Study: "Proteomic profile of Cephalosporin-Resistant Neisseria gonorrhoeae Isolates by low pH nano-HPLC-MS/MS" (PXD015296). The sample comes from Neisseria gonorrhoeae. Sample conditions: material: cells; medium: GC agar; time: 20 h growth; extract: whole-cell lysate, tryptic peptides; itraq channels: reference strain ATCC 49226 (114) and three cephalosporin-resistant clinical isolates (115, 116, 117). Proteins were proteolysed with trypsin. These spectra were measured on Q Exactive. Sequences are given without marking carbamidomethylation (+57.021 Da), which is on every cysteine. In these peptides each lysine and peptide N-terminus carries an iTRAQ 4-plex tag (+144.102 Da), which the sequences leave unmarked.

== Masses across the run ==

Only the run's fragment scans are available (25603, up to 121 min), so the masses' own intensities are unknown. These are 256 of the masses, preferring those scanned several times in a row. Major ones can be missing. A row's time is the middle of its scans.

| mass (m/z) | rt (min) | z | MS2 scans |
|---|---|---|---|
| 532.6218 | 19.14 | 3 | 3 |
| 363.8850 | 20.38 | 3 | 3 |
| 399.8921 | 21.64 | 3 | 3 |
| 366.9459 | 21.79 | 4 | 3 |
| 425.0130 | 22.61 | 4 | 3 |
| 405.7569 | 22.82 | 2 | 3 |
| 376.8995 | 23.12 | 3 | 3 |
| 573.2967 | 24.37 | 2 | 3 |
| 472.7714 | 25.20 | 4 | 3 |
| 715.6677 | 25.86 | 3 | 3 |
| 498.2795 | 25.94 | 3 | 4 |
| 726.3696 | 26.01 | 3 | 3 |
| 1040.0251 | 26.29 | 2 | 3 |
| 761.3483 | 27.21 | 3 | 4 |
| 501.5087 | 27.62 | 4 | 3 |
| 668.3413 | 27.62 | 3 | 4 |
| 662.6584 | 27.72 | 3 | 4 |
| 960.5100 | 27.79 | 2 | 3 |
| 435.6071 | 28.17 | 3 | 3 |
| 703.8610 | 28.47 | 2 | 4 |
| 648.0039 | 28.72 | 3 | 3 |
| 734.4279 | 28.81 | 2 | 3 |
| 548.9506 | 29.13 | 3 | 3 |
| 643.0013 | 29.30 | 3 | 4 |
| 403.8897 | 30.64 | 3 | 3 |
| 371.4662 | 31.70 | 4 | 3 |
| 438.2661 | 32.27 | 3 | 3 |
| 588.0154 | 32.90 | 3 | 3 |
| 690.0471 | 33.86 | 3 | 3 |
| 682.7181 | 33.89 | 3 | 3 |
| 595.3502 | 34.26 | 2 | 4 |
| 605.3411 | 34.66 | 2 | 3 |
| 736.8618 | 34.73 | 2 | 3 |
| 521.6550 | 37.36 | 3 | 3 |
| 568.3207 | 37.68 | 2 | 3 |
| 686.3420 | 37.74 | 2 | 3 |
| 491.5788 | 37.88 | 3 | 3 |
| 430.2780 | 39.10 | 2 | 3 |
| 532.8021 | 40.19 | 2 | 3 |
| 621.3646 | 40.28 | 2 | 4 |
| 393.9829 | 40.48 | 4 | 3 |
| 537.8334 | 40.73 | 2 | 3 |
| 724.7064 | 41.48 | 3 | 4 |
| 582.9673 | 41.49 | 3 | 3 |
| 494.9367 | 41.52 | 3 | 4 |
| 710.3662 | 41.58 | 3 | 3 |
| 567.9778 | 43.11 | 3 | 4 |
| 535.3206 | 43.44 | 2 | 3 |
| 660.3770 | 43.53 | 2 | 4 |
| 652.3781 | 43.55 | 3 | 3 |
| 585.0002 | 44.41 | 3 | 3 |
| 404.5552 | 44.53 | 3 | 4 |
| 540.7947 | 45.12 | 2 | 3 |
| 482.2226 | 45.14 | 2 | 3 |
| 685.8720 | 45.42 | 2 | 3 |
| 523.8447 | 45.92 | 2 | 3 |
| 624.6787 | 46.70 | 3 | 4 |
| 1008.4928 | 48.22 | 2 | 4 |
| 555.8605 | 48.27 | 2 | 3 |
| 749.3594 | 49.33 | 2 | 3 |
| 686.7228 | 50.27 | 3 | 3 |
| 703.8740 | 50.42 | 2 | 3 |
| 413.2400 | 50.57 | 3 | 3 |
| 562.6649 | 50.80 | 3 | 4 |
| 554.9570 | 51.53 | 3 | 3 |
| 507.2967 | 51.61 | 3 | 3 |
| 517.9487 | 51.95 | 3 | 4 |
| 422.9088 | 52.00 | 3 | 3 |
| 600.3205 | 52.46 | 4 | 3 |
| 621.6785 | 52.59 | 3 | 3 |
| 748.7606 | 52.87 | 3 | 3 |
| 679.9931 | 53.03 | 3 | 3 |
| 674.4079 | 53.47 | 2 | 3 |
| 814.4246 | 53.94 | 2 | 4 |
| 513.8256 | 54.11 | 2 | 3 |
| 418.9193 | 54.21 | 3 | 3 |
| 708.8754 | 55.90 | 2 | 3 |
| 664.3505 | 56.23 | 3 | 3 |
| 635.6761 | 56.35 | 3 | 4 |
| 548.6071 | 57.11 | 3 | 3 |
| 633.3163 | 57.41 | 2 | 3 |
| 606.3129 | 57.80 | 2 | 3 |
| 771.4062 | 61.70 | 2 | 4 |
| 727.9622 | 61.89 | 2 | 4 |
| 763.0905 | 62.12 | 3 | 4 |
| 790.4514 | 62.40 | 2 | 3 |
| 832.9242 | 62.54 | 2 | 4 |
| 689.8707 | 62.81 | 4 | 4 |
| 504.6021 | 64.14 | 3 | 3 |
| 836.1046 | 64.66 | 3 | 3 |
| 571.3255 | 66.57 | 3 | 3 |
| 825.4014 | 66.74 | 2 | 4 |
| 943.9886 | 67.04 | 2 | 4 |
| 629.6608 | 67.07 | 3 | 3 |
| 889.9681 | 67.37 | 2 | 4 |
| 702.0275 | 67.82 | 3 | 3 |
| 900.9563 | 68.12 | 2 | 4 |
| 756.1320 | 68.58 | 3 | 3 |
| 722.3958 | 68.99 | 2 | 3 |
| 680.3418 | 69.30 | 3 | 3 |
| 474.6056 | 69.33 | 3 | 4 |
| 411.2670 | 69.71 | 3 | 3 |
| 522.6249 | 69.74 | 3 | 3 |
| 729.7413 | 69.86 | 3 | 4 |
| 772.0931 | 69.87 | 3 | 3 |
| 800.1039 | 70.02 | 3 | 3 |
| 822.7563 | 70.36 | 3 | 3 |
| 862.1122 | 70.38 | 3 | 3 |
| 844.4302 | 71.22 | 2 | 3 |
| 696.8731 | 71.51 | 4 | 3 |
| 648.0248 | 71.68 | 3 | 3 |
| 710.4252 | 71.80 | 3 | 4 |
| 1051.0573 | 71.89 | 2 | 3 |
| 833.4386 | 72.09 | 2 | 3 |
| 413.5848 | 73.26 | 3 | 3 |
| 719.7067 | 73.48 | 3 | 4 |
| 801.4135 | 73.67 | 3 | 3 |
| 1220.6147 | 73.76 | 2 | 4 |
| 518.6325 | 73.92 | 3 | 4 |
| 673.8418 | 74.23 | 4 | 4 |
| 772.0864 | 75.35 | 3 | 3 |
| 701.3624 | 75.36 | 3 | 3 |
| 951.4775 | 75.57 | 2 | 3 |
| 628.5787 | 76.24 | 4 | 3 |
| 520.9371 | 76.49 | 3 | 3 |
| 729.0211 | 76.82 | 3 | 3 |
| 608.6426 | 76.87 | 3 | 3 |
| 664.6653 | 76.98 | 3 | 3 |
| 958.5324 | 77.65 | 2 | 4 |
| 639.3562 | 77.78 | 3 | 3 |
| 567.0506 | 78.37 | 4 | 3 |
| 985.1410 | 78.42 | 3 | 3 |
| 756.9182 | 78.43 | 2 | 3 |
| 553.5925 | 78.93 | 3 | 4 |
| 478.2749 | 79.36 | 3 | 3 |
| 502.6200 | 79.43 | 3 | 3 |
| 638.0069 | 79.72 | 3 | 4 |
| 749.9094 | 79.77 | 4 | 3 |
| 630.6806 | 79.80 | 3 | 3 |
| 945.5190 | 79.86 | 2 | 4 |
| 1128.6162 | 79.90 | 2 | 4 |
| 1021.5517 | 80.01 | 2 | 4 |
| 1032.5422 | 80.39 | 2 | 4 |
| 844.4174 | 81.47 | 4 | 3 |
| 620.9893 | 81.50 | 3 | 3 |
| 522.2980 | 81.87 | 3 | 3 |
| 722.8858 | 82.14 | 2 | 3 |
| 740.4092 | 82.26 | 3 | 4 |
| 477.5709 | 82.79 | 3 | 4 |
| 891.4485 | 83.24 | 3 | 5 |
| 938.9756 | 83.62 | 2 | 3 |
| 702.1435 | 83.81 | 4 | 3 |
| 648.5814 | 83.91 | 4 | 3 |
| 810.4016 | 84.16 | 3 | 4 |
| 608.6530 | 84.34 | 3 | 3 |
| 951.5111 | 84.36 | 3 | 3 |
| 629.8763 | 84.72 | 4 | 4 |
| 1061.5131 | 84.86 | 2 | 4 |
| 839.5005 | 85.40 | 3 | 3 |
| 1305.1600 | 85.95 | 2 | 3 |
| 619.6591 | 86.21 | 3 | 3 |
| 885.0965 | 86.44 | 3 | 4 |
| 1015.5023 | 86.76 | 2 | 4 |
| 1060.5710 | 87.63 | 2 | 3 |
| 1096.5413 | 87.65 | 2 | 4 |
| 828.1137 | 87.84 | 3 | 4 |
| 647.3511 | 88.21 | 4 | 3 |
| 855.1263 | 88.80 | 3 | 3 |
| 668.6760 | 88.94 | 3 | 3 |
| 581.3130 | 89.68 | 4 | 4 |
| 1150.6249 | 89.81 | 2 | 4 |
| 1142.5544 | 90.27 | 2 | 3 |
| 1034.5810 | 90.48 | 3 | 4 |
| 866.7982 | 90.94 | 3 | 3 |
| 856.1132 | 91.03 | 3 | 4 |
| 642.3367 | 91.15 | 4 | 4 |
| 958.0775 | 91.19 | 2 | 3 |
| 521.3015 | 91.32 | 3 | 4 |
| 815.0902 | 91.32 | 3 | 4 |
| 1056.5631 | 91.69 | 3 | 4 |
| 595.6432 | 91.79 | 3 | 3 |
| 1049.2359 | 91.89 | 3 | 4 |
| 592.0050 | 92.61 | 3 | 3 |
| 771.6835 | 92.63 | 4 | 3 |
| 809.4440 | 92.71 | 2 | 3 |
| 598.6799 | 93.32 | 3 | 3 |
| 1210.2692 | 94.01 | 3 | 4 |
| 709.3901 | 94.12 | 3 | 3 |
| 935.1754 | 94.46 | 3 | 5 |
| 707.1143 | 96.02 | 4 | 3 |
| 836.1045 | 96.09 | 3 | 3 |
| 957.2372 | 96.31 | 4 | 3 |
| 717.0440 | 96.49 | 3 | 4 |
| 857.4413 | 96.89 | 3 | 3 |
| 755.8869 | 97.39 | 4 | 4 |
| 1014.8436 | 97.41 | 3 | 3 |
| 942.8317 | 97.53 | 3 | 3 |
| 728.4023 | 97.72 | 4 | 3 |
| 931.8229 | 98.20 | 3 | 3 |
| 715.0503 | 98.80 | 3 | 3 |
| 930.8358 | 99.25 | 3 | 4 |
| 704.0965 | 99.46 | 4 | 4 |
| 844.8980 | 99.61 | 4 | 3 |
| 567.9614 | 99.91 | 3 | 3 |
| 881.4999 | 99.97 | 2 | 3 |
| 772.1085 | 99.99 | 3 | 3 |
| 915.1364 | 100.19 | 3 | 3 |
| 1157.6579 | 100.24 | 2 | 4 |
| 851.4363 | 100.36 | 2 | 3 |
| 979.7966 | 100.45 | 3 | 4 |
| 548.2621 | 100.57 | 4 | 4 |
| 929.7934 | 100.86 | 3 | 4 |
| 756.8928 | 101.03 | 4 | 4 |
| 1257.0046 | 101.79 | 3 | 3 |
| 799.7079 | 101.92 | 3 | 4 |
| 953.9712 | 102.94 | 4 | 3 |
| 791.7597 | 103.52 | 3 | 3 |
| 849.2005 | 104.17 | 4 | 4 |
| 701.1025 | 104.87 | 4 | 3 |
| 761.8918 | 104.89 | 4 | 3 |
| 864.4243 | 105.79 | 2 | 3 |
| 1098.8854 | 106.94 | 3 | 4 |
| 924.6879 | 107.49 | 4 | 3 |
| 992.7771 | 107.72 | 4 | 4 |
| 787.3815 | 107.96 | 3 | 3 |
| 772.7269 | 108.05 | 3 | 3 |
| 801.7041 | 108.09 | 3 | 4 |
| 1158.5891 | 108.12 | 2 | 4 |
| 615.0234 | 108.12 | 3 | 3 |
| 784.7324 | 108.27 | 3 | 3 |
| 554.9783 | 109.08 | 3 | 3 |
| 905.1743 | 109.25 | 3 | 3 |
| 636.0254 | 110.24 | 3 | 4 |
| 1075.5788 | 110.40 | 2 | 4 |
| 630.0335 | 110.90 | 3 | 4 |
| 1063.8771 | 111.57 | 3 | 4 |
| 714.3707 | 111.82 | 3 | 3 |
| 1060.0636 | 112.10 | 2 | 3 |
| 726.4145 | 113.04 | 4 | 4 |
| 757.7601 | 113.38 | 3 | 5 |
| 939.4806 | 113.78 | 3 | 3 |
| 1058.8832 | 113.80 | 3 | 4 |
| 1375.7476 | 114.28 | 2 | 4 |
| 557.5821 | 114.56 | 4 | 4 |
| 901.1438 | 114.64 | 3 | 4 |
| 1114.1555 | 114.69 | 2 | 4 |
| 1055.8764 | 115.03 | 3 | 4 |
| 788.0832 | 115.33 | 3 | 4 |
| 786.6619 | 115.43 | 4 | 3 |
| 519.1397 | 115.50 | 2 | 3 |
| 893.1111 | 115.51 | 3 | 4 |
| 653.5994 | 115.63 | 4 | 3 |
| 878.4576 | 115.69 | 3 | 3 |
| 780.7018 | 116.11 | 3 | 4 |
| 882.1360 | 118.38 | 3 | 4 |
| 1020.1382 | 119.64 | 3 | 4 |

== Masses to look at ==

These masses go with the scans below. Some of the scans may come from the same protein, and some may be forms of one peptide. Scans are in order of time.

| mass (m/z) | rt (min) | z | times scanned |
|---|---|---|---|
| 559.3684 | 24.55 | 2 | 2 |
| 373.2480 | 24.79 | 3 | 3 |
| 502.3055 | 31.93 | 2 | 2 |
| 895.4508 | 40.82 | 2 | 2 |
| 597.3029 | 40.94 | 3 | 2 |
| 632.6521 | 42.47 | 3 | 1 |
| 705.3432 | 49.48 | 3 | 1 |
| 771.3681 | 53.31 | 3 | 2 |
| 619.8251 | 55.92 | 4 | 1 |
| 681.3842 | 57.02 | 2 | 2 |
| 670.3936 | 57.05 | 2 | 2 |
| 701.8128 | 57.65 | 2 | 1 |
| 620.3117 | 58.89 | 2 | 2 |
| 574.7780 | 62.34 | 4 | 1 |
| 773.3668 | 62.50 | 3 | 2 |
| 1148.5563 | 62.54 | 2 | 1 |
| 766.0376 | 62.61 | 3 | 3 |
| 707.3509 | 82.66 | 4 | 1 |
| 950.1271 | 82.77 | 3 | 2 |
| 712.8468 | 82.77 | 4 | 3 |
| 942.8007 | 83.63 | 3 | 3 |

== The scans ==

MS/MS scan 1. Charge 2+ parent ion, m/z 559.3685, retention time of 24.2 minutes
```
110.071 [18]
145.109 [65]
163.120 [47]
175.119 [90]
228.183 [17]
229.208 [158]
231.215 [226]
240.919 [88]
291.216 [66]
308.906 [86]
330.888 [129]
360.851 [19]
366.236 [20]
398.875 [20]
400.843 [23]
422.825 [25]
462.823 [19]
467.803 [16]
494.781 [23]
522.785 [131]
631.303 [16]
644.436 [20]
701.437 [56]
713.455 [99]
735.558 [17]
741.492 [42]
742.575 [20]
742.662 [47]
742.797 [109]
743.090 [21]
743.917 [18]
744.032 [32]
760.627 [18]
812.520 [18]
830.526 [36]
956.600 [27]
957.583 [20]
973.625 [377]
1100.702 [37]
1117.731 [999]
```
Peak assignments: 175.119 (y1+); 701.437 (y6+); 644.436 (b3+); 366.236 (b4++); 830.526 (b5+); 713.455 (b4-H2O+); 812.520 (b5-H2O+); 1117.731 (p+); 145.109 (intact tag)
Suggested sequence: KQVSVLR, probable, 90%

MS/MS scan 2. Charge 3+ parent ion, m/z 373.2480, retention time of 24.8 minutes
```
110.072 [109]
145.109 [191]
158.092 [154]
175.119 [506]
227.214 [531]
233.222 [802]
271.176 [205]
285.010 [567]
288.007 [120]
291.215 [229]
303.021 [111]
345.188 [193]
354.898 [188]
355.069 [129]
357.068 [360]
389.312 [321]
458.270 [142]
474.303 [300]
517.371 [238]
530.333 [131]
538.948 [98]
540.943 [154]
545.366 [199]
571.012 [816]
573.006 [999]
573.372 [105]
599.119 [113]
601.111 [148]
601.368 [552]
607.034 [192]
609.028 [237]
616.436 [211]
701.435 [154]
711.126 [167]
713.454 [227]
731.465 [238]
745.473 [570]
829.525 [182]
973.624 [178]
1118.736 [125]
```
Peak assignments: 175.119 (y1+); 474.303 (y4+); 573.372 (y5+); 701.435 (y6+); 545.366 (b2+); 731.465 (b4+); 158.092 (y1-NH3+); 271.176 (y2-NH3+); 713.454 (b4-H2O+); 389.312 (a1+); 517.371 (a2+); 616.436 (a3+); 145.109 (intact tag)
Suggested sequence: KQVSVLR, confident, 99%

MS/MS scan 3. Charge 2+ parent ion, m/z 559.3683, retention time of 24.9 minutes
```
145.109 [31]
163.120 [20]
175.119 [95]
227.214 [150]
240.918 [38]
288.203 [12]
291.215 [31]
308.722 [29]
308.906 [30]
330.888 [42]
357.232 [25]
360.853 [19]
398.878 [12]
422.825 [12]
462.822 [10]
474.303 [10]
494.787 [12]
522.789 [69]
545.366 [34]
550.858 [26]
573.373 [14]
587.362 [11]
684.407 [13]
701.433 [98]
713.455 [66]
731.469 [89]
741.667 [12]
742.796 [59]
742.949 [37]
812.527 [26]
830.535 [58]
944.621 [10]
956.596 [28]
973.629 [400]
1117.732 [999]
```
Same neutral mass as scan 2, at another charge and at about the same time. Shared peaks include that scan's b2+, b4+, y1+, y4+, y5+ and y6+.
Peak assignments: 175.119 (y1+); 288.203 (y2+); 474.303 (y4+); 573.373 (y5+); 701.433 (y6+); 545.366 (b2+); 731.469 (b4+); 830.535 (b5+); 684.407 (y6-NH3+); 713.455 (b4-H2O+); 357.232 (b4-H2O++); 812.527 (b5-H2O+); 550.858 (p-NH3++); 1117.732 (p+); 145.109 (intact tag)
Suggested sequence: KQVSVLR, confident, 99%

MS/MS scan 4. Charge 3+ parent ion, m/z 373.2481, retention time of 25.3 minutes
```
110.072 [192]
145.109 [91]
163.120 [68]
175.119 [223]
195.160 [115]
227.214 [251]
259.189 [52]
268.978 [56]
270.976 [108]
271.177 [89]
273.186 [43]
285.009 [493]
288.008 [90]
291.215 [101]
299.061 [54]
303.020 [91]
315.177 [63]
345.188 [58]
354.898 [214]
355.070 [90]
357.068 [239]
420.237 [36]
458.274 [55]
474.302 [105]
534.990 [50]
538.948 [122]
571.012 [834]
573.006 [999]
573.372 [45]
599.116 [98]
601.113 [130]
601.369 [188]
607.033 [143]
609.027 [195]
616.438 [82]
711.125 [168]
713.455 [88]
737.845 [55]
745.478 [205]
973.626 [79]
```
Same precursor as scan 2. Shared peaks include scan 2's y1+, y4+ and y5+.
Peak assignments: 175.119 (y1+); 474.302 (y4+); 573.372 (y5+); 273.186 (b2++); 271.177 (y2-NH3+); 713.455 (b4-H2O+); 616.438 (a3+); 145.109 (intact tag)
Suggested sequence: KQVSVLR, probable, 90%

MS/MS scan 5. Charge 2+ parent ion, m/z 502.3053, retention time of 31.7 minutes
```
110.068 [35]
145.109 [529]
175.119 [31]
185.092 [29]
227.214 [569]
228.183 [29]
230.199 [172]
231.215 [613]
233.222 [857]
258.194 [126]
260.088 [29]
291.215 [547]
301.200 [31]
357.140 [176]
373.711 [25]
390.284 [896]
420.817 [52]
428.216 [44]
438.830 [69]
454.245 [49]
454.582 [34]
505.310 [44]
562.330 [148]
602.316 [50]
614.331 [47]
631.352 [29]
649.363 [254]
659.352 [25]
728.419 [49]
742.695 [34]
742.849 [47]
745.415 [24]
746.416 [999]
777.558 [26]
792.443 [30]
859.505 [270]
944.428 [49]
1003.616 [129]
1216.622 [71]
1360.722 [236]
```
Peak assignments: 291.215 (y1+); 390.284 (y2+); 505.310 (y3+); 562.330 (y4+); 649.363 (y5+); 746.416 (y6+); 373.711 (y6++); 258.194 (b1+); 614.331 (b5+); 631.352 (y5-H2O+); 230.199 (a1+); 185.092 (PS internal); 260.088 (SGD internal); 357.140 (PSGD internal); 145.109 (intact tag)
Suggested sequence: LPSGDVK, confident, 99%

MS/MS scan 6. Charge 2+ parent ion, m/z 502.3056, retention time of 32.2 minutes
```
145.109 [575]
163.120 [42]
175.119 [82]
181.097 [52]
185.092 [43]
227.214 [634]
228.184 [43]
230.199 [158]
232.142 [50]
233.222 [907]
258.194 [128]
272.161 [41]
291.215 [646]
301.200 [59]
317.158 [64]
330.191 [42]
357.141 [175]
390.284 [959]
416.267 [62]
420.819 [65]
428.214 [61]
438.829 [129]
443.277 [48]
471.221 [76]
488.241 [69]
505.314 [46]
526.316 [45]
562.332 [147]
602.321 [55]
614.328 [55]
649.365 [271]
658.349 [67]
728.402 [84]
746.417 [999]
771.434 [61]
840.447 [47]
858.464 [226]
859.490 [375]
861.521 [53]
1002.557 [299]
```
Same precursor as scan 5. Shared peaks include that scan's b1+, b5+, y1+, y2+, y3+, y4+, y5+ and y6+.
Peak assignments: 291.215 (y1+); 390.284 (y2+); 505.314 (y3+); 562.332 (y4+); 649.365 (y5+); 746.417 (y6+); 258.194 (b1+); 614.328 (b5+); 728.402 (y6-H2O+); 230.199 (a1+); 185.092 (PS internal); 357.141 (PSGD internal); 145.109 (intact tag)
Suggested sequence: LPSGDVK, confident, 99%

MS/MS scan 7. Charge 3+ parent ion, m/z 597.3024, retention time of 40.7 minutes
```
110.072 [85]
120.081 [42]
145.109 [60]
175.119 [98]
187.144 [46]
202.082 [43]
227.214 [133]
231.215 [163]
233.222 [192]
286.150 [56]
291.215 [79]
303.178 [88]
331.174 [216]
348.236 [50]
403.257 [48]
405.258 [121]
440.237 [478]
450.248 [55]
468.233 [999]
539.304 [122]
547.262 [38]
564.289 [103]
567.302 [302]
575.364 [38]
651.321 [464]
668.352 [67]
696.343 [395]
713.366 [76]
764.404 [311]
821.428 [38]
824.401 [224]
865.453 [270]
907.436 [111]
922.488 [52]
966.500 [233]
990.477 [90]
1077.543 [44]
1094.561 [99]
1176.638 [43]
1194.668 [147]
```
Peak assignments: 175.119 (y1+); 303.178 (y2+); 450.248 (y3+); 564.289 (y4+); 651.321 (y5+); 764.404 (y6+); 865.453 (y7+); 966.500 (y8+); 1094.561 (y9+); 331.174 (b2+); 468.233 (b3+); 567.302 (b4+); 696.343 (b5+); 824.401 (b6+); 286.150 (y2-NH3+); 547.262 (y4-NH3+); 1077.543 (y9-NH3+); 907.436 (b7-H2O+); 440.237 (a3+); 539.304 (a4+); 668.352 (a5+); 202.082 (SN internal); 110.072 (imm(H)); 120.081 (imm(F)); 145.109 (intact tag)
Suggested sequence: GEHVEQTTLSNFQR, confident, 99%

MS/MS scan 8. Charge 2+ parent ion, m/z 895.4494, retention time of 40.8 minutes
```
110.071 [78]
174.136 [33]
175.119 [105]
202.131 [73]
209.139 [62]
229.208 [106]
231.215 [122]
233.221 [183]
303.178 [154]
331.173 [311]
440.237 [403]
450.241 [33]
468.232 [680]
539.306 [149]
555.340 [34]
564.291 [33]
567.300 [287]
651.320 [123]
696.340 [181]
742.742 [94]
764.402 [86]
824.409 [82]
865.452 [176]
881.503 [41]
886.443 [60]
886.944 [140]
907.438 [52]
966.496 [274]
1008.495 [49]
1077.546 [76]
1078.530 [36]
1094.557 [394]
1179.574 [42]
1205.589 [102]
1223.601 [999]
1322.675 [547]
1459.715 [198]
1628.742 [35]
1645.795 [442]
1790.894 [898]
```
Same neutral mass as scan 7, in a different charge state and at about the same time. Shared peaks include scan 7's y2+, y3+, y4+, y5+, y6+, y7+, y8+ and y9+.
Peak assignments: 175.119 (y1+); 303.178 (y2+); 450.241 (y3+); 564.291 (y4+); 651.320 (y5+); 764.402 (y6+); 865.452 (y7+); 966.496 (y8+); 1094.557 (y9+); 1223.601 (y10+); 1322.675 (y11+); 1459.715 (y12+); 202.131 (b1+); 331.173 (b2+); 468.232 (b3+); 567.300 (b4+); 696.340 (b5+); 824.409 (b6+); 1205.589 (y10-H2O+); 907.438 (b7-H2O+); 1008.495 (b8-H2O+); 174.136 (a1+); 440.237 (a3+); 539.306 (a4+); 886.443 (p-H2O++); 886.944 (p-NH3++); 110.071 (imm(H))
Suggested sequence: GEHVEQTTLSNFQR, confident, 99%

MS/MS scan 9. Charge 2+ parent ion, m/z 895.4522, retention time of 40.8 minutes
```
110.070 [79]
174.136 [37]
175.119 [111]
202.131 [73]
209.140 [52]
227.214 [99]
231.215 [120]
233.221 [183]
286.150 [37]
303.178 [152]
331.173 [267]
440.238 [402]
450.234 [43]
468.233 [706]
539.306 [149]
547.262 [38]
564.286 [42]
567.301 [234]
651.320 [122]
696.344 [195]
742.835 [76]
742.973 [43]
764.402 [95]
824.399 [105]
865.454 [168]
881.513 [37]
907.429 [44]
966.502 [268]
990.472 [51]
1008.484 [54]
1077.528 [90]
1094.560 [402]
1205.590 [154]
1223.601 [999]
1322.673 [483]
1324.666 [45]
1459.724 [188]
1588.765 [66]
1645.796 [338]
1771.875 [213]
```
Same neutral mass as scan 7, in a different charge state and at about the same time. Shared peaks include scan 7's y1+, y2+, y4+, y5+, y6+, y7+, y8+ and y9+.
Peak assignments: 175.119 (y1+); 303.178 (y2+); 564.286 (y4+); 651.320 (y5+); 764.402 (y6+); 865.454 (y7+); 966.502 (y8+); 1094.560 (y9+); 1223.601 (y10+); 1322.673 (y11+); 1459.724 (y12+); 1588.765 (y13+); 202.131 (b1+); 331.173 (b2+); 468.233 (b3+); 567.301 (b4+); 696.344 (b5+); 824.399 (b6+); 286.150 (y2-NH3+); 547.262 (y4-NH3+); 1077.528 (y9-NH3+); 1205.590 (y10-H2O+); 1008.484 (b8-H2O+); 174.136 (a1+); 440.238 (a3+); 539.306 (a4+); 110.070 (imm(H))
Suggested sequence: GEHVEQTTLSNFQR, confident, 99%

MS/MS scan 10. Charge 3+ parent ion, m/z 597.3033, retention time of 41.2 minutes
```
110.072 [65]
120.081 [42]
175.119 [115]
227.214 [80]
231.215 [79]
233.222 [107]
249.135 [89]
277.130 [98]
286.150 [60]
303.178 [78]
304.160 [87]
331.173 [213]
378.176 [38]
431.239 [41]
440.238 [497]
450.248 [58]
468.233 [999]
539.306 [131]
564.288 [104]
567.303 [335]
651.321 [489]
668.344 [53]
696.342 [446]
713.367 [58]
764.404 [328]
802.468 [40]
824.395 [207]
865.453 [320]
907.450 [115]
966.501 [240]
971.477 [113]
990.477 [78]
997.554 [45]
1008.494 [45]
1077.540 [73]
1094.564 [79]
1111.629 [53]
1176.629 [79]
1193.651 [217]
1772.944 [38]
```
Same neutral mass as scan 9, in a different charge state and at about the same time. The peaks in common include that scan's y1+, y2+, y4+, y5+, y6+, y7+, y8+ and y9+.
Peak assignments: 175.119 (y1+); 303.178 (y2+); 450.248 (y3+); 564.288 (y4+); 651.321 (y5+); 764.404 (y6+); 865.453 (y7+); 966.501 (y8+); 1094.564 (y9+); 331.173 (b2+); 468.233 (b3+); 567.303 (b4+); 696.342 (b5+); 824.395 (b6+); 286.150 (y2-NH3+); 1077.540 (y9-NH3+); 1008.494 (b8-H2O+); 440.238 (a3+); 539.306 (a4+); 110.072 (imm(H)); 120.081 (imm(F))
Suggested sequence: GEHVEQTTLSNFQR, confident, 99%

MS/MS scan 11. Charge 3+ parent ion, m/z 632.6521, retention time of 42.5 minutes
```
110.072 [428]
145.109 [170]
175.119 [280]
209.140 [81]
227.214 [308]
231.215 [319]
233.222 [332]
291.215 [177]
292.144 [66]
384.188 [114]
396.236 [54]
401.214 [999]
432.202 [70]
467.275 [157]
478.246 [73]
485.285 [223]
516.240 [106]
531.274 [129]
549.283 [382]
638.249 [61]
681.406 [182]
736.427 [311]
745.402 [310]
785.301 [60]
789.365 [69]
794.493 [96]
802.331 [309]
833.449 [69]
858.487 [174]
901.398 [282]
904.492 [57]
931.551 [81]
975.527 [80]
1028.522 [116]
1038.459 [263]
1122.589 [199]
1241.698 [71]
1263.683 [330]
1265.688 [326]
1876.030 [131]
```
Peak assignments: 175.119 (y1+); 401.214 (y3+); 516.240 (y4+); 802.331 (y7+); 901.398 (y8+); 1038.459 (y9+); 292.144 (b1+); 478.246 (b3+); 549.283 (b4+); 745.402 (b6+); 858.487 (b7+); 1265.688 (b11+); 384.188 (y3-NH3+); 785.301 (y7-NH3+); 485.285 (b4-CH4SO+); 531.274 (b4-H2O+); 681.406 (b6-CH4SO+); 794.493 (b7-CH4SO+); 931.551 (b8-CH4SO+); 110.072 (imm(H)); 145.109 (intact tag)
Suggested sequence: M(+15.99)VSAPVIHVNGDDPER, confident, 99%

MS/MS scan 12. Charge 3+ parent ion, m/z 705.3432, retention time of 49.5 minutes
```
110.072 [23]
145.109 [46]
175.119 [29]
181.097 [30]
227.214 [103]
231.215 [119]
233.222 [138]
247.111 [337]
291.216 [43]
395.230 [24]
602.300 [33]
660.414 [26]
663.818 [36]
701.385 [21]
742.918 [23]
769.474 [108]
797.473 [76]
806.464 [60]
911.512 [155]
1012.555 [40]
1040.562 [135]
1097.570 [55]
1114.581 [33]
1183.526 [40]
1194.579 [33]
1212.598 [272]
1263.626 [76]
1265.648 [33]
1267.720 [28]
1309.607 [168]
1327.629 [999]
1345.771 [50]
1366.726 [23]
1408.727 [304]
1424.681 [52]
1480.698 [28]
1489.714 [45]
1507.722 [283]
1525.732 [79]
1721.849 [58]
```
Peak assignments: 247.111 (y2+); 660.414 (b3+); 797.473 (b4+); 911.512 (b5+); 1040.562 (b6+); 1097.570 (b7+); 1212.598 (b8+); 1327.629 (b9+); 1424.681 (b10+); 1525.732 (b11+); 1194.579 (b8-H2O+); 1309.607 (b9-H2O+); 1507.722 (b11-H2O+); 1721.849 (b13-H2O+); 769.474 (a4+); 1012.555 (a6+); 110.072 (imm(H)); 145.109 (intact tag)
Suggested sequence: KWGHNEGDDPTLTQPM, confident, 99%

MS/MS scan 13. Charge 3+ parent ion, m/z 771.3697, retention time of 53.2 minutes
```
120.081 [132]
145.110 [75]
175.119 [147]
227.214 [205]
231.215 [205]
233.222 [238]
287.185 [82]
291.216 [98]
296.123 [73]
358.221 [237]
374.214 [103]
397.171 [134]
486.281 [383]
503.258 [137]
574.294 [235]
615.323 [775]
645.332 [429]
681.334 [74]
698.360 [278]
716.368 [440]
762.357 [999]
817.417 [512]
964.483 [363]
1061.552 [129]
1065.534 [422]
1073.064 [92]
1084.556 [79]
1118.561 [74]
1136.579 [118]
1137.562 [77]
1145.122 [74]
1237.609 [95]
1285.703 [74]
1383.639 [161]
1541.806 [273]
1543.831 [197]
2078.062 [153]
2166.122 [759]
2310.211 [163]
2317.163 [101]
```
Peak assignments: 175.119 (y1+); 374.214 (y3+); 503.258 (y4+); 574.294 (y5+); 645.332 (y6+); 716.368 (y7+); 817.417 (y8+); 964.483 (y9+); 1065.534 (y10+); 1136.579 (y11+); 1237.609 (y12+); 287.185 (b2+); 358.221 (b3+); 486.281 (b4+); 615.323 (b5+); 762.357 (b6+); 698.360 (y7-H2O+); 1118.561 (y11-H2O+); 120.081 (imm(F)); 145.110 (intact tag)
Suggested sequence: AAAQEM(+15.99)PSETATFTAAAEQAR, confident, 99%

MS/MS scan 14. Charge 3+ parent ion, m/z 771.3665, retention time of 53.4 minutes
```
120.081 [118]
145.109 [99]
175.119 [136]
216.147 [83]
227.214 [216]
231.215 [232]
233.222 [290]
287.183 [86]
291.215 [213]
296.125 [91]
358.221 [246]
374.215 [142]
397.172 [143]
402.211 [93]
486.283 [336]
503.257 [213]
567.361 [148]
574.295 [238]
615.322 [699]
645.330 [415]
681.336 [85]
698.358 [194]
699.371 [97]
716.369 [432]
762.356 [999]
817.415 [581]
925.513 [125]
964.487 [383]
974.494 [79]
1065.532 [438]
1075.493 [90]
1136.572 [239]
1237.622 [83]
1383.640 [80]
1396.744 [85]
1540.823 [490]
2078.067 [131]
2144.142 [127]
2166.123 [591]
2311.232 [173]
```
Same precursor as scan 13 and at about the same time. Shared peaks include that scan's y5+, y6+, y7+, y8+, y9+, y10+, y11+ and y12+.
Peak assignments: 175.119 (y1+); 374.215 (y3+); 503.257 (y4+); 574.295 (y5+); 645.330 (y6+); 716.369 (y7+); 817.415 (y8+); 964.487 (y9+); 1065.532 (y10+); 1136.572 (y11+); 1237.622 (y12+); 216.147 (b1+); 287.183 (b2+); 358.221 (b3+); 486.283 (b4+); 615.322 (b5+); 762.356 (b6+); 1075.493 (b9+); 698.358 (y7-H2O+); 120.081 (imm(F)); 145.109 (intact tag)
Suggested sequence: AAAQEM(+15.99)PSETATFTAAAEQAR, confident, 99%
Looks chimeric with: AGETITAADYIK/2 at m/z 770.93, with 291.215 (y1+); 402.211 (b3+); 567.361 (y3+); 925.513 (y7+); 974.494 (b9+)

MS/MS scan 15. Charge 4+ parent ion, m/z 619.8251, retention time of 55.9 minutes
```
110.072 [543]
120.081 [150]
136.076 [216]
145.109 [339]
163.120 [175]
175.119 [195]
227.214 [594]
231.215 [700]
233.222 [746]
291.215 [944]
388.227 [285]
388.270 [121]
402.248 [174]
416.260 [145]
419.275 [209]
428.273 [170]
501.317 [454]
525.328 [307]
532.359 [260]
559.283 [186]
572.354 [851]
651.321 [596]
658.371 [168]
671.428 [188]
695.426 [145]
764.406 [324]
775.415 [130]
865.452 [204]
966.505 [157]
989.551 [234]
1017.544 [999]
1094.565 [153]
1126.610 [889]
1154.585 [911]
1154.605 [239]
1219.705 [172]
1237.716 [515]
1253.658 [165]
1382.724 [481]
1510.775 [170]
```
Against scan 9, this peptide measures about 686.38 Da heavier. Recurring here: that scan's y1+, y5+, y6+, y7+, y8+ and y9+. Moved by the same mass: scan 9's b2+ to 1017.544 (b7+ here), b3+ to 1154.605 (b8+ here), b5+ to 1382.724 (b10+ here), b6+ to 1510.775 (b11+ here).
Peak assignments: 175.119 (y1+); 651.321 (y5+); 764.406 (y6+); 865.452 (y7+); 966.505 (y8+); 1094.565 (y9+); 559.283 (b4+); 1017.544 (b7+); 1154.605 (b8+); 1382.724 (b10+); 1510.775 (b11+); 416.260 (a3+); 989.551 (a7+); 1126.610 (a8+); 501.317 (LDK internal); 572.354 (ALDK internal); 110.072 (imm(H)); 120.081 (imm(F)); 145.109 (intact tag)
Suggested sequence: DALDKGEHVEQTTLSNFQR, confident, 99%

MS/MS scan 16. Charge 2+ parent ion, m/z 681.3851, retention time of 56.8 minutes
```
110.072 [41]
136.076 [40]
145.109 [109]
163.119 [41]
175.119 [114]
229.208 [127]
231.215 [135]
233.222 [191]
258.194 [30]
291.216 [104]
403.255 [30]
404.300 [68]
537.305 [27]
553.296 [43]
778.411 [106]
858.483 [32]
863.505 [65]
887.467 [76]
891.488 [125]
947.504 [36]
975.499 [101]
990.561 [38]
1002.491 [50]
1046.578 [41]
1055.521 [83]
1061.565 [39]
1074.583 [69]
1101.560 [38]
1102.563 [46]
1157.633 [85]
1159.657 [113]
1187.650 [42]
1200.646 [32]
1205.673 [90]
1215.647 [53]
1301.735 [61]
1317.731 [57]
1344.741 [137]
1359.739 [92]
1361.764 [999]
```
Peak assignments: 175.119 (y1+); 975.499 (b8+); 1074.583 (b9+); 1187.650 (b10+); 947.504 (a8+); 1046.578 (a9+); 1159.657 (a10+); 1361.764 (p+); 110.072 (imm(H)); 145.109 (intact tag)
Suggested sequence: GIESTALHVLR, carrying a sodium ion in place of a proton (+21.982 Da) at an undetermined site, unlikely, 35% / IHIRYM(+15.99)VGGR, unlikely, 10% / another sequence or form, possible, 55%
More than one peptide fits the precursor and some of the fragments.

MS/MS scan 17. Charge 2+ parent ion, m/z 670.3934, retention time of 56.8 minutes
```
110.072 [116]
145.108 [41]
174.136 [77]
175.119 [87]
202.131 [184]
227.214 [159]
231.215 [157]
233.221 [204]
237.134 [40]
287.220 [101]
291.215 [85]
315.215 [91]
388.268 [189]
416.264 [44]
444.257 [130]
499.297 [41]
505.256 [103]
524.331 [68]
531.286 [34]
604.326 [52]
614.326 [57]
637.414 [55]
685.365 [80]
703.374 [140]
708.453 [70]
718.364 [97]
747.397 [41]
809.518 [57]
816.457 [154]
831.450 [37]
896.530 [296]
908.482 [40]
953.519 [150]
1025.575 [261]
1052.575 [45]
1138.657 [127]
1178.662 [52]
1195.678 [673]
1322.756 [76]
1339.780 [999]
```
Peak assignments: 175.119 (y1+); 524.331 (y4+); 637.414 (y5+); 708.453 (y6+); 896.530 (y8+); 1025.575 (y9+); 1138.657 (y10+); 202.131 (b1+); 315.215 (b2+); 444.257 (b3+); 531.286 (b4+); 703.374 (b6+); 816.457 (b7+); 953.519 (b8+); 614.326 (b5-H2O+); 685.365 (b6-H2O+); 174.136 (a1+); 287.220 (a2+); 416.264 (a3+); 1339.780 (p+); 237.134 (HV internal); 110.072 (imm(H)); 145.108 (intact tag)
Suggested sequence: GIESTALHVLR, confident, 99%

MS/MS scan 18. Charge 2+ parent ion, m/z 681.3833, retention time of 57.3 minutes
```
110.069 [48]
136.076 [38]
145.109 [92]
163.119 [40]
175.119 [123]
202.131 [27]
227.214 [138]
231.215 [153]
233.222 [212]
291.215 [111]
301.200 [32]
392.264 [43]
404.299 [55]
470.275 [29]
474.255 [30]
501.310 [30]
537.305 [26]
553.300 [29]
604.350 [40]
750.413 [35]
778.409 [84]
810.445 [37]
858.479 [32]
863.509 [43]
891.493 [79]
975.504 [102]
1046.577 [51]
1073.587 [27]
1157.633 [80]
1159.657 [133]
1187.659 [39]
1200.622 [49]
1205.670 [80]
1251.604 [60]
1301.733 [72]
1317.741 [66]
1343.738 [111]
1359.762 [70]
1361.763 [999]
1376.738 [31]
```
Peak assignments: none made
Suggested sequence: unknown

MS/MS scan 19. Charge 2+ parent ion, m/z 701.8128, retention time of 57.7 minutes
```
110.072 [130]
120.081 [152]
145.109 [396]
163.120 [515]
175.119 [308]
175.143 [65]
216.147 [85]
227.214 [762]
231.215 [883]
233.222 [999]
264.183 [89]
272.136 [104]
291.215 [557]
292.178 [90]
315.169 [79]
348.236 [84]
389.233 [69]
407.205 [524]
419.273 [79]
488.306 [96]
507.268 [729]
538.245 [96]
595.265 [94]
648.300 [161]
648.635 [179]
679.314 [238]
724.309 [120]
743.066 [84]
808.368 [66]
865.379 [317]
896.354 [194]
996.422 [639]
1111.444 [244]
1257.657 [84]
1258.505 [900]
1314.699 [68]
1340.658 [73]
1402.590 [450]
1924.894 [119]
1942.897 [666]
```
Peak assignments: 175.119 (y1+); 507.268 (y4+); 679.314 (y6+); 865.379 (y8+); 996.422 (y9+); 1111.444 (y10+); 292.178 (b1+); 407.205 (b2+); 538.245 (b3+); 595.265 (b4+); 724.309 (b5+); 896.354 (b7+); 272.136 (y2-NH3+); 264.183 (a1+); 120.081 (imm(F)); 145.109 (intact tag)
Suggested sequence: FN(+0.98)MGEGDFANR, confident, 99%

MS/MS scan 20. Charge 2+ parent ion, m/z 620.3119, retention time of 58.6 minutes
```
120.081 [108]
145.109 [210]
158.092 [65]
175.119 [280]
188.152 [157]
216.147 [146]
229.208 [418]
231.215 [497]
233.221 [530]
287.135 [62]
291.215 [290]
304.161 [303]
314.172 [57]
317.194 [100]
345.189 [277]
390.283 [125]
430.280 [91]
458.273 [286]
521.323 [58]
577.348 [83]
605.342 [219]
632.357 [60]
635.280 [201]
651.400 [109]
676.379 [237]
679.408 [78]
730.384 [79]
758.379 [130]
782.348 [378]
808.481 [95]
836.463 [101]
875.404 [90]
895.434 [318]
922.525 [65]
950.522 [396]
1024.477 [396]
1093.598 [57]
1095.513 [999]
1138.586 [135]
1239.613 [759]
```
Peak assignments: 175.119 (y1+); 304.161 (y2+); 635.280 (y5+); 782.348 (y6+); 895.434 (y7+); 1024.477 (y8+); 216.147 (b1+); 345.189 (b2+); 458.273 (b3+); 605.342 (b4+); 676.379 (b5+); 158.092 (y1-NH3+); 287.135 (y2-NH3+); 188.152 (a1+); 317.194 (a2+); 430.280 (a3+); 577.348 (a4+); 1239.613 (p+); 120.081 (imm(F)); 145.109 (intact tag)
Suggested sequence: AELFAMEER, confident, 99%

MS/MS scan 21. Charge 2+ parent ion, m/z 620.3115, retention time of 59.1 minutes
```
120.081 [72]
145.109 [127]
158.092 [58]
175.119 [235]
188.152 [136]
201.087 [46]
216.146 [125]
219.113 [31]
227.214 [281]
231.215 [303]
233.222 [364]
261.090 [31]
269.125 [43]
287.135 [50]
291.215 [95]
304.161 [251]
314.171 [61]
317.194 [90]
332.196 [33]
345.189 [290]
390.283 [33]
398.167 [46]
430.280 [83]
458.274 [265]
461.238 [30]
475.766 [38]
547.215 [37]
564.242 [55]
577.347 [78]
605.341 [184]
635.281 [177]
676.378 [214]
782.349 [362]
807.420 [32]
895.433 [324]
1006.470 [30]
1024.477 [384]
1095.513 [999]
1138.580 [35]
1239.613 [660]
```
Same precursor as scan 20. Shared peaks include that scan's b4+, b5+, y1+, y2+, y5+, y6+, y7+ and y8+.
Peak assignments: 175.119 (y1+); 304.161 (y2+); 564.242 (y4+); 635.281 (y5+); 782.349 (y6+); 895.433 (y7+); 1024.477 (y8+); 216.146 (b1+); 345.189 (b2+); 458.274 (b3+); 605.341 (b4+); 676.378 (b5+); 807.420 (b6+); 158.092 (y1-NH3+); 287.135 (y2-NH3+); 547.215 (y4-NH3+); 1006.470 (y8-H2O+); 188.152 (a1+); 317.194 (a2+); 430.280 (a3+); 577.347 (a4+); 1239.613 (p+); 219.113 (FA internal); 261.090 (ME internal); 332.196 (LFA internal); 461.238 (ELFA internal); 120.081 (imm(F)); 145.109 (intact tag)
Suggested sequence: AELFAMEER, confident, 99%

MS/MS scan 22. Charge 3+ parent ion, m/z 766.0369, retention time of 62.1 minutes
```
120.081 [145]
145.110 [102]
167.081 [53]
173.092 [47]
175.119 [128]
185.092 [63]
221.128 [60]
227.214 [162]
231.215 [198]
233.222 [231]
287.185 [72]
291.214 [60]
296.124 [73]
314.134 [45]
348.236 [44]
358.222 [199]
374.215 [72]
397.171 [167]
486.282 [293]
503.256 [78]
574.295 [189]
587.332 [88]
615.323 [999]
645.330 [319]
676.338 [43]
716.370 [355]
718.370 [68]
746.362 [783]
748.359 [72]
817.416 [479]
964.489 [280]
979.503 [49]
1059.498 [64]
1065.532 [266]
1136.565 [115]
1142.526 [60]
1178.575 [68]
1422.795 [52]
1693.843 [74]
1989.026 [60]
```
Compared with scan 14, this peptide measures about 15.99 Da lighter. The peaks in common include that scan's y4+, y5+, y6+, y7+, y8+, y9+, y10+ and y11+. Moved by the same mass: that scan's b6+ to 746.362, b9+ to 1059.498.
Peak assignments: 175.119 (y1+); 374.215 (y3+); 503.256 (y4+); 574.295 (y5+); 645.330 (y6+); 716.370 (y7+); 817.416 (y8+); 964.489 (y9+); 1065.532 (y10+); 1136.565 (y11+); 287.185 (b2+); 358.222 (b3+); 486.282 (b4+); 615.323 (b5+); 746.362 (b6+); 1059.498 (b9+); 1142.526 (b10-H2O+); 587.332 (a5+); 718.370 (a6+); 167.081 (PS-H2O internal); 173.092 (TA internal); 185.092 (PS internal); 296.124 (PSE-H2O internal); 314.134 (PSE internal); 120.081 (imm(F)); 145.110 (intact tag)
Suggested sequence: AAAQEMPSETATFTAAAEQAR, confident, 99%

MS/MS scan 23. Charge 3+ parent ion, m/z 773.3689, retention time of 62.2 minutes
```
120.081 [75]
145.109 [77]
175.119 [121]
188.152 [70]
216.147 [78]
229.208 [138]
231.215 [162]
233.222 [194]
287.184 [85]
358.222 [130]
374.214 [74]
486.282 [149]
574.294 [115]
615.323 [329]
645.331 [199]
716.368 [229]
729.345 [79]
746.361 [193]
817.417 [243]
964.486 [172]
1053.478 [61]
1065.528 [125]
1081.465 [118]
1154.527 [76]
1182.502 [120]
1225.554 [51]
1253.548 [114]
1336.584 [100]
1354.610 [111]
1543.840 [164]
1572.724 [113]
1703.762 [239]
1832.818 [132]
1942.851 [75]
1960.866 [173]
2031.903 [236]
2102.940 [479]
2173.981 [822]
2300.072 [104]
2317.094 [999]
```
Compared with scan 22, the neutral mass is about 22.00 Da heavier. Shared peaks include scan 22's y1+, y3+, y5+, y6+, y7+, y8+, y9+ and y10+.
Peak assignments: 175.119 (y1+); 374.214 (y3+); 574.294 (y5+); 645.331 (y6+); 716.368 (y7+); 817.417 (y8+); 964.486 (y9+); 1065.528 (y10+); 1572.724 (y15+); 1703.762 (y16+); 1832.818 (y17+); 1960.866 (y18+); 2031.903 (y19+); 2102.940 (y20+); 216.147 (b1+); 287.184 (b2+); 358.222 (b3+); 486.282 (b4+); 615.323 (b5+); 746.361 (b6+); 1081.465 (b9+); 1253.548 (b11+); 1354.610 (b12+); 1942.851 (y18-H2O+); 729.345 (b6-NH3+); 1336.584 (b12-H2O+); 188.152 (a1+); 1053.478 (a9+); 1225.554 (a11+); 120.081 (imm(F)); 145.109 (intact tag)
Suggested sequence: AAAQEMPSETATFTAAAEQAR + a sodium ion in place of a proton (+21.982 Da) (site open), probable, 90%

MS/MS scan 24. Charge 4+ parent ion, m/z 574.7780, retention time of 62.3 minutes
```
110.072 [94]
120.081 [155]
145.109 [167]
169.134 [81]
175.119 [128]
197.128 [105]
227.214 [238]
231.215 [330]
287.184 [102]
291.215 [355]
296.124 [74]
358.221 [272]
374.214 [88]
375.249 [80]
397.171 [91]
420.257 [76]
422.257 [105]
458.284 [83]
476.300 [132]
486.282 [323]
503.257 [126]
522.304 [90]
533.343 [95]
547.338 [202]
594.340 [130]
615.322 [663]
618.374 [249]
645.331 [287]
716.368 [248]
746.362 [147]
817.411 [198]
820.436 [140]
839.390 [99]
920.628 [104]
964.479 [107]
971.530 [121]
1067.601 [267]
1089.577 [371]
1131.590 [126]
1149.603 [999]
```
The same neutral mass as scan 22, at another charge and at about the same time. The peaks in common include that scan's b6+, y1+, y3+, y4+, y6+, y7+, y8+ and y9+.
Peak assignments: 175.119 (y1+); 374.214 (y3+); 503.257 (y4+); 645.331 (y6+); 716.368 (y7+); 817.411 (y8+); 964.479 (y9+); 287.184 (b2+); 358.221 (b3+); 486.282 (b4+); 615.322 (b5+); 746.362 (b6+); 458.284 (a4+); 120.081 (imm(F)); 145.109 (intact tag)
Suggested sequence: AAAQEMPSETATFTAAAEQAR, confident, 99%

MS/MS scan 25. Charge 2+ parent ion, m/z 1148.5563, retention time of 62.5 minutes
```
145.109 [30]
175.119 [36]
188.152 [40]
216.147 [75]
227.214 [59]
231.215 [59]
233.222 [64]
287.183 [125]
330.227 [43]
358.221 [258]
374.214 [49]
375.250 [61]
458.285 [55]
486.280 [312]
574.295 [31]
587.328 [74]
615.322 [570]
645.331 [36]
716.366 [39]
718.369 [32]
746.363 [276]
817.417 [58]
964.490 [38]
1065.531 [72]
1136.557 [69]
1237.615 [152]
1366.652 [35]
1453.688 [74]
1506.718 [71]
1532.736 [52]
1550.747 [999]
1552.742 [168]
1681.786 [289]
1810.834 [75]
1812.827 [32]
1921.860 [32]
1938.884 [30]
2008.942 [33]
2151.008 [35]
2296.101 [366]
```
The same neutral mass as scan 22, in a different charge state and at about the same time. Shared peaks include scan 22's y1+, y3+, y5+, y6+, y7+, y8+, y9+ and y10+.
Peak assignments: 175.119 (y1+); 374.214 (y3+); 574.295 (y5+); 645.331 (y6+); 716.366 (y7+); 817.417 (y8+); 964.490 (y9+); 1065.531 (y10+); 1237.615 (y12+); 1366.652 (y13+); 1453.688 (y14+); 1550.747 (y15+); 1681.786 (y16+); 1810.834 (y17+); 1938.884 (y18+); 216.147 (b1+); 287.183 (b2+); 358.221 (b3+); 486.280 (b4+); 615.322 (b5+); 746.363 (b6+); 1532.736 (y15-H2O+); 1921.860 (y18-NH3+); 188.152 (a1+); 330.227 (a3+); 458.285 (a4+); 587.328 (a5+); 718.369 (a6+); 2296.101 (p+); 145.109 (intact tag)
Suggested sequence: AAAQEMPSETATFTAAAEQAR, confident, 99%

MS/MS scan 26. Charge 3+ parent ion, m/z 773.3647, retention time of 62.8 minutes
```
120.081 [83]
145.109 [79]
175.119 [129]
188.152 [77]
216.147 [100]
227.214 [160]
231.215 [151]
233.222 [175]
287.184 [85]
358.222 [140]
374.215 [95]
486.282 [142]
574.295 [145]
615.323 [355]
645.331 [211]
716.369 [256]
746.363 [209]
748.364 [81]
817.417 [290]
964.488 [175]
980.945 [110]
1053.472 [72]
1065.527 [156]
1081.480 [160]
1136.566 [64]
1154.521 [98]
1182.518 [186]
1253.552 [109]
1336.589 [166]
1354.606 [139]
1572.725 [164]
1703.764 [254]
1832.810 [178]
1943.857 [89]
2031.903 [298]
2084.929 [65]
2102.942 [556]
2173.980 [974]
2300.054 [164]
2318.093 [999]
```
The same precursor as scan 23. Shared peaks include that scan's y8+, y9+, y10+, y15+, y16+, y17+, y19+ and y20+.
Peak assignments: 175.119 (y1+); 374.215 (y3+); 574.295 (y5+); 645.331 (y6+); 716.369 (y7+); 817.417 (y8+); 964.488 (y9+); 1065.527 (y10+); 1136.566 (y11+); 1572.725 (y15+); 1703.764 (y16+); 1832.810 (y17+); 980.945 (y18++); 2031.903 (y19+); 2102.942 (y20+); 216.147 (b1+); 287.184 (b2+); 358.222 (b3+); 486.282 (b4+); 615.323 (b5+); 746.363 (b6+); 1081.480 (b9+); 1182.518 (b10+); 1253.552 (b11+); 1354.606 (b12+); 1943.857 (y18-NH3+); 2084.929 (y20-H2O+); 1336.589 (b12-H2O+); 188.152 (a1+); 1053.472 (a9+); 1154.521 (a10+); 2318.093 (p+); 120.081 (imm(F)); 145.109 (intact tag)
Suggested sequence: AAAQEMPSETATFTAAAEQAR with a sodium ion in place of a proton (+21.982 Da) (unlocalised), probable, 90%

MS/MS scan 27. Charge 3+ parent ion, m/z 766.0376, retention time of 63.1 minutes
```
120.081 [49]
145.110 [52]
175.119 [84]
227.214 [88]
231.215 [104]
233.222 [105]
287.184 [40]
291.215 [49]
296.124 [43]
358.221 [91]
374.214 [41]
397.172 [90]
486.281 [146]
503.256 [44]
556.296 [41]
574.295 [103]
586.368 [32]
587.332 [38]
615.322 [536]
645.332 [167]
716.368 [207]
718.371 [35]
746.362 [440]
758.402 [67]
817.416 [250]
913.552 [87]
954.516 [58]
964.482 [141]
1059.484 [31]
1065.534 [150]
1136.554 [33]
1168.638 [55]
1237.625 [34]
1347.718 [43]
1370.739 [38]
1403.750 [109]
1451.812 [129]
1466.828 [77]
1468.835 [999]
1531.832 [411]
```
Same precursor as scan 22. The peaks in common include that scan's y3+, y4+, y5+, y6+, y7+, y8+, y9+ and y10+.
Peak assignments: 175.119 (y1+); 374.214 (y3+); 503.256 (y4+); 574.295 (y5+); 645.332 (y6+); 716.368 (y7+); 817.416 (y8+); 964.482 (y9+); 1065.534 (y10+); 1237.625 (y12+); 287.184 (b2+); 358.221 (b3+); 486.281 (b4+); 615.322 (b5+); 746.362 (b6+); 1059.484 (b9+); 718.371 (a6+); 120.081 (imm(F)); 145.110 (intact tag)
Suggested sequence: AAAQEMPSETATFTAAAEQAR, confident, 99%

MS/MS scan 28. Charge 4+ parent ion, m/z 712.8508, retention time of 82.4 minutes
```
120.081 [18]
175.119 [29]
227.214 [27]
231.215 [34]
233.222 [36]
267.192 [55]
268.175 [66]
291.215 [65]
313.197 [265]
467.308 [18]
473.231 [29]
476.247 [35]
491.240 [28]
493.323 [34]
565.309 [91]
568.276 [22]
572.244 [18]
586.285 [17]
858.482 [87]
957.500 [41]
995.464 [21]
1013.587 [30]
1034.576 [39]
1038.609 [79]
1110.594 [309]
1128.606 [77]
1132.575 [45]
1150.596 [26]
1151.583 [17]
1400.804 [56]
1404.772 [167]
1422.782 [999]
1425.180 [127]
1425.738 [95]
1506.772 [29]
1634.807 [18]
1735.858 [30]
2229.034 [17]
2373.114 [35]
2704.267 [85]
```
Peak assignments: 175.119 (y1+); 476.247 (y4+); 957.500 (y9+); 1634.807 (y15+); 1735.858 (y16+); 491.240 (b4+); 2373.114 (b21+); 473.231 (b4-H2O+); 120.081 (imm(F))
Suggested sequence: GAMSPLENFTEGSTFRPVIGDTAER with a sodium ion in place of a proton (+21.982 Da) (unlocalised), possible, 40% / another sequence or form, possible, 60%

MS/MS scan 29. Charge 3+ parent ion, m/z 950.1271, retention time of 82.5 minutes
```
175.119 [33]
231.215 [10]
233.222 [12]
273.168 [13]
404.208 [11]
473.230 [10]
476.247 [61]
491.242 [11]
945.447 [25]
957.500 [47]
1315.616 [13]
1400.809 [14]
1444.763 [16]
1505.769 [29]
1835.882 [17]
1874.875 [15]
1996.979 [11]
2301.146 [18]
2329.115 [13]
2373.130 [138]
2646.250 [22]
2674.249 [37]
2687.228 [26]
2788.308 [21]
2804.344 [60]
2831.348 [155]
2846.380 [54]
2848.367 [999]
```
Peak assignments: 175.119 (y1+); 476.247 (y4+); 957.500 (y9+); 1505.769 (y14+); 1996.979 (y18+); 273.168 (b2+); 404.208 (b3+); 491.242 (b4+); 2373.130 (b21+); 2674.249 (b24+); 1315.616 (y24-NH3++); 473.230 (b4-H2O+); 2646.250 (a24+); 2848.367 (p+)
Suggested sequence: GAMSPLENFTEGSTFRPVIGDTAER with a sodium ion in place of a proton (+21.982 Da); the site is not settled, possible, 40% / another sequence or form, possible, 60%

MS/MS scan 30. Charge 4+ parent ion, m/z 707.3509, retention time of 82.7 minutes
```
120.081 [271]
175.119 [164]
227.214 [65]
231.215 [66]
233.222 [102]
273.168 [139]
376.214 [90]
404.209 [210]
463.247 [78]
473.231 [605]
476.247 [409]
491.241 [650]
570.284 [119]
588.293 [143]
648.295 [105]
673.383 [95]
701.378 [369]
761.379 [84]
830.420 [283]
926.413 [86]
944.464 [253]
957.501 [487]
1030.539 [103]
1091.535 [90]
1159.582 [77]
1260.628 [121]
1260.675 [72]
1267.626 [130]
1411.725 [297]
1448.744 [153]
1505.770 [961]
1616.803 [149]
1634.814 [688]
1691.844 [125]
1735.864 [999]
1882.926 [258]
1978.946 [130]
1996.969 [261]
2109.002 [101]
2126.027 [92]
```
Peak assignments: 175.119 (y1+); 476.247 (y4+); 648.295 (y6+); 761.379 (y7+); 957.501 (y9+); 1260.675 (y11+); 1448.744 (y13+); 1505.770 (y14+); 1634.814 (y15+); 1735.864 (y16+); 1882.926 (y17+); 1996.969 (y18+); 2126.027 (y19+); 273.168 (b2+); 404.209 (b3+); 491.241 (b4+); 588.293 (b5+); 701.378 (b6+); 830.420 (b7+); 944.464 (b8+); 1091.535 (b9+); 1616.803 (y15-H2O+); 1978.946 (y18-H2O+); 2109.002 (y19-NH3+); 1159.582 (y21-H2O++); 473.231 (b4-H2O+); 570.284 (b5-H2O+); 376.214 (a3+); 463.247 (a4+); 673.383 (a6+); 120.081 (imm(F))
Suggested sequence: GAMSPLENFTEGSTFRPVIGDTAER, confident, 99%

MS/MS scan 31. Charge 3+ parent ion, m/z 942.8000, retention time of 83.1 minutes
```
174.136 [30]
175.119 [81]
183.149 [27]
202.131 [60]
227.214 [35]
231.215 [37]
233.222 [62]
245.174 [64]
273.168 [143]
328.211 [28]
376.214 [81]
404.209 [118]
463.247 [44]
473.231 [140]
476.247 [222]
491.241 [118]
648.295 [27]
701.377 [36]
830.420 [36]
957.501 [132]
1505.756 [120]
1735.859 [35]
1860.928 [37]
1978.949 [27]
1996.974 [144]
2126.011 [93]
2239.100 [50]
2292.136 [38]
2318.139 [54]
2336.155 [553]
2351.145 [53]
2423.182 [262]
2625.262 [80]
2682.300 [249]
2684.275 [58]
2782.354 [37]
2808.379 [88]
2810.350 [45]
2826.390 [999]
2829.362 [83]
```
The same neutral mass as scan 30, in a different charge state and at about the same time. Shared peaks include that scan's b7+, y1+, y4+, y6+, y9+, y16+, y18+ and y19+.
Peak assignments: 175.119 (y1+); 476.247 (y4+); 648.295 (y6+); 957.501 (y9+); 1735.859 (y16+); 1996.974 (y18+); 2126.011 (y19+); 2239.100 (y20+); 2336.155 (y21+); 2423.182 (y22+); 2625.262 (y24+); 202.131 (b1+); 273.168 (b2+); 404.209 (b3+); 491.241 (b4+); 701.377 (b6+); 830.420 (b7+); 2351.145 (b21+); 1978.949 (y18-H2O+); 2318.139 (y21-H2O+); 473.231 (b4-H2O+); 174.136 (a1+); 245.174 (a2+); 376.214 (a3+); 463.247 (a4+); 2826.390 (p+)
Suggested sequence: GAMSPLENFTEGSTFRPVIGDTAER, confident, 99%

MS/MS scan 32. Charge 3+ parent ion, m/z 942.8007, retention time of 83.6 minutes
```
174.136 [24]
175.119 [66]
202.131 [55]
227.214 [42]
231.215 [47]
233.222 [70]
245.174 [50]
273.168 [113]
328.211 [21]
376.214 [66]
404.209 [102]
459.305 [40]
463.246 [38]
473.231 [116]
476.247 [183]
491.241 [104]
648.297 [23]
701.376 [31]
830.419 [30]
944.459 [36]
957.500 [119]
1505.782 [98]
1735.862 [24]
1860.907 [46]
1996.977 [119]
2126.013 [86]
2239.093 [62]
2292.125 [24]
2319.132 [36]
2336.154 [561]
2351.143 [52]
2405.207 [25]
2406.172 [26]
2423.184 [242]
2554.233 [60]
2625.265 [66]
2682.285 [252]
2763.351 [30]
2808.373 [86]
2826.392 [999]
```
Same precursor as scan 31. Recurring here: that scan's y9+, y16+, y18+, y19+, y20+, y21+, y22+ and y24+.
Peak assignments: 175.119 (y1+); 476.247 (y4+); 648.297 (y6+); 957.500 (y9+); 1505.782 (y14+); 1735.862 (y16+); 1996.977 (y18+); 2126.013 (y19+); 2239.093 (y20+); 2336.154 (y21+); 2423.184 (y22+); 2554.233 (y23+); 2625.265 (y24+); 202.131 (b1+); 273.168 (b2+); 404.209 (b3+); 491.241 (b4+); 701.376 (b6+); 830.419 (b7+); 944.459 (b8+); 2351.143 (b21+); 2319.132 (y21-NH3+); 2406.172 (y22-NH3+); 473.231 (b4-H2O+); 174.136 (a1+); 245.174 (a2+); 376.214 (a3+); 463.246 (a4+); 2826.392 (p+)
Suggested sequence: GAMSPLENFTEGSTFRPVIGDTAER, confident, 99%

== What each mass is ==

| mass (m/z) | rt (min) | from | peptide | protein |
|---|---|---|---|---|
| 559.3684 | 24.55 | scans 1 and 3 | KQVSVLR | sucA |
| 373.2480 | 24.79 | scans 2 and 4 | KQVSVLR | sucA |
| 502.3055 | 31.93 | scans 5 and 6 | LPSGDVK | sucA |
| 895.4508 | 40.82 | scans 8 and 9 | GEHVEQTTLSNFQR | sucA |
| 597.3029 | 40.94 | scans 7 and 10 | GEHVEQTTLSNFQR | sucA |
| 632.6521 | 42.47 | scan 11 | M(+15.99)VSAPVIHVNGDDPER | sucA |
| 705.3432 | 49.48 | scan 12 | KWGHNEGDDPTLTQPM | sucA |
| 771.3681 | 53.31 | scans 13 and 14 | AAAQEM(+15.99)PSETATFTAAAEQAR | rne |
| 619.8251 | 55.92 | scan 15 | DALDKGEHVEQTTLSNFQR | sucA |
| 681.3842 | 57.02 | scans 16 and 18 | GIESTALHVLR with a sodium ion in place of a proton (+21.982 Da); the site is not settled (only a guess) | rne, if the peptide is right |
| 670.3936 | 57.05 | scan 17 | GIESTALHVLR | rne |
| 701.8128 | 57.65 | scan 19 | FN(+0.98)MGEGDFANR | sucA |
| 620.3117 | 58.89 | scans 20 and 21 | AELFAMEER | rne |
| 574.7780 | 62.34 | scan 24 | AAAQEMPSETATFTAAAEQAR | rne |
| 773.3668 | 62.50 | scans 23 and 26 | AAAQEMPSETATFTAAAEQAR, carrying a sodium ion in place of a proton (+21.982 Da) at an undetermined site | rne |
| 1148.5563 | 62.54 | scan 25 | AAAQEMPSETATFTAAAEQAR | rne |
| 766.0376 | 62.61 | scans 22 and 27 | AAAQEMPSETATFTAAAEQAR | rne |
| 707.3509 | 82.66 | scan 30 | GAMSPLENFTEGSTFRPVIGDTAER | sucA |
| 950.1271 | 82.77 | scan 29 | GAMSPLENFTEGSTFRPVIGDTAER with a sodium ion in place of a proton (+21.982 Da) (unlocalised) (only a guess) | sucA, if the peptide is right |
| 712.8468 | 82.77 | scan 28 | GAMSPLENFTEGSTFRPVIGDTAER with a sodium ion in place of a proton (+21.982 Da) (unlocalised) (only a guess) | sucA, if the peptide is right |
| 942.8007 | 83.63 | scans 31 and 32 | GAMSPLENFTEGSTFRPVIGDTAER | sucA |

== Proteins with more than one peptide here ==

- Scans 1, 2, 3, 4, 5, 6, 7, 8, 9, 10, 11, 12, 15, 19, 30, 31 and 32: 8 peptides of 2-oxoglutarate dehydrogenase E1 component (sucA, A0AB74ERB0). These scans cover residues 115-121, 166-176, 320-326, 444-459, 487-502, 541-559 and 821-845 of its 970 residues. Scans 28 and 29 may belong here too.
- Scans 13, 14, 17, 20, 21, 22, 23, 24, 25, 26 and 27: 3 peptides of Ribonuclease E (rne, Q5F5Y3). These scans cover residues 412-422, 454-462 and 839-859 of its 919 residues. Scan 16 may belong here too.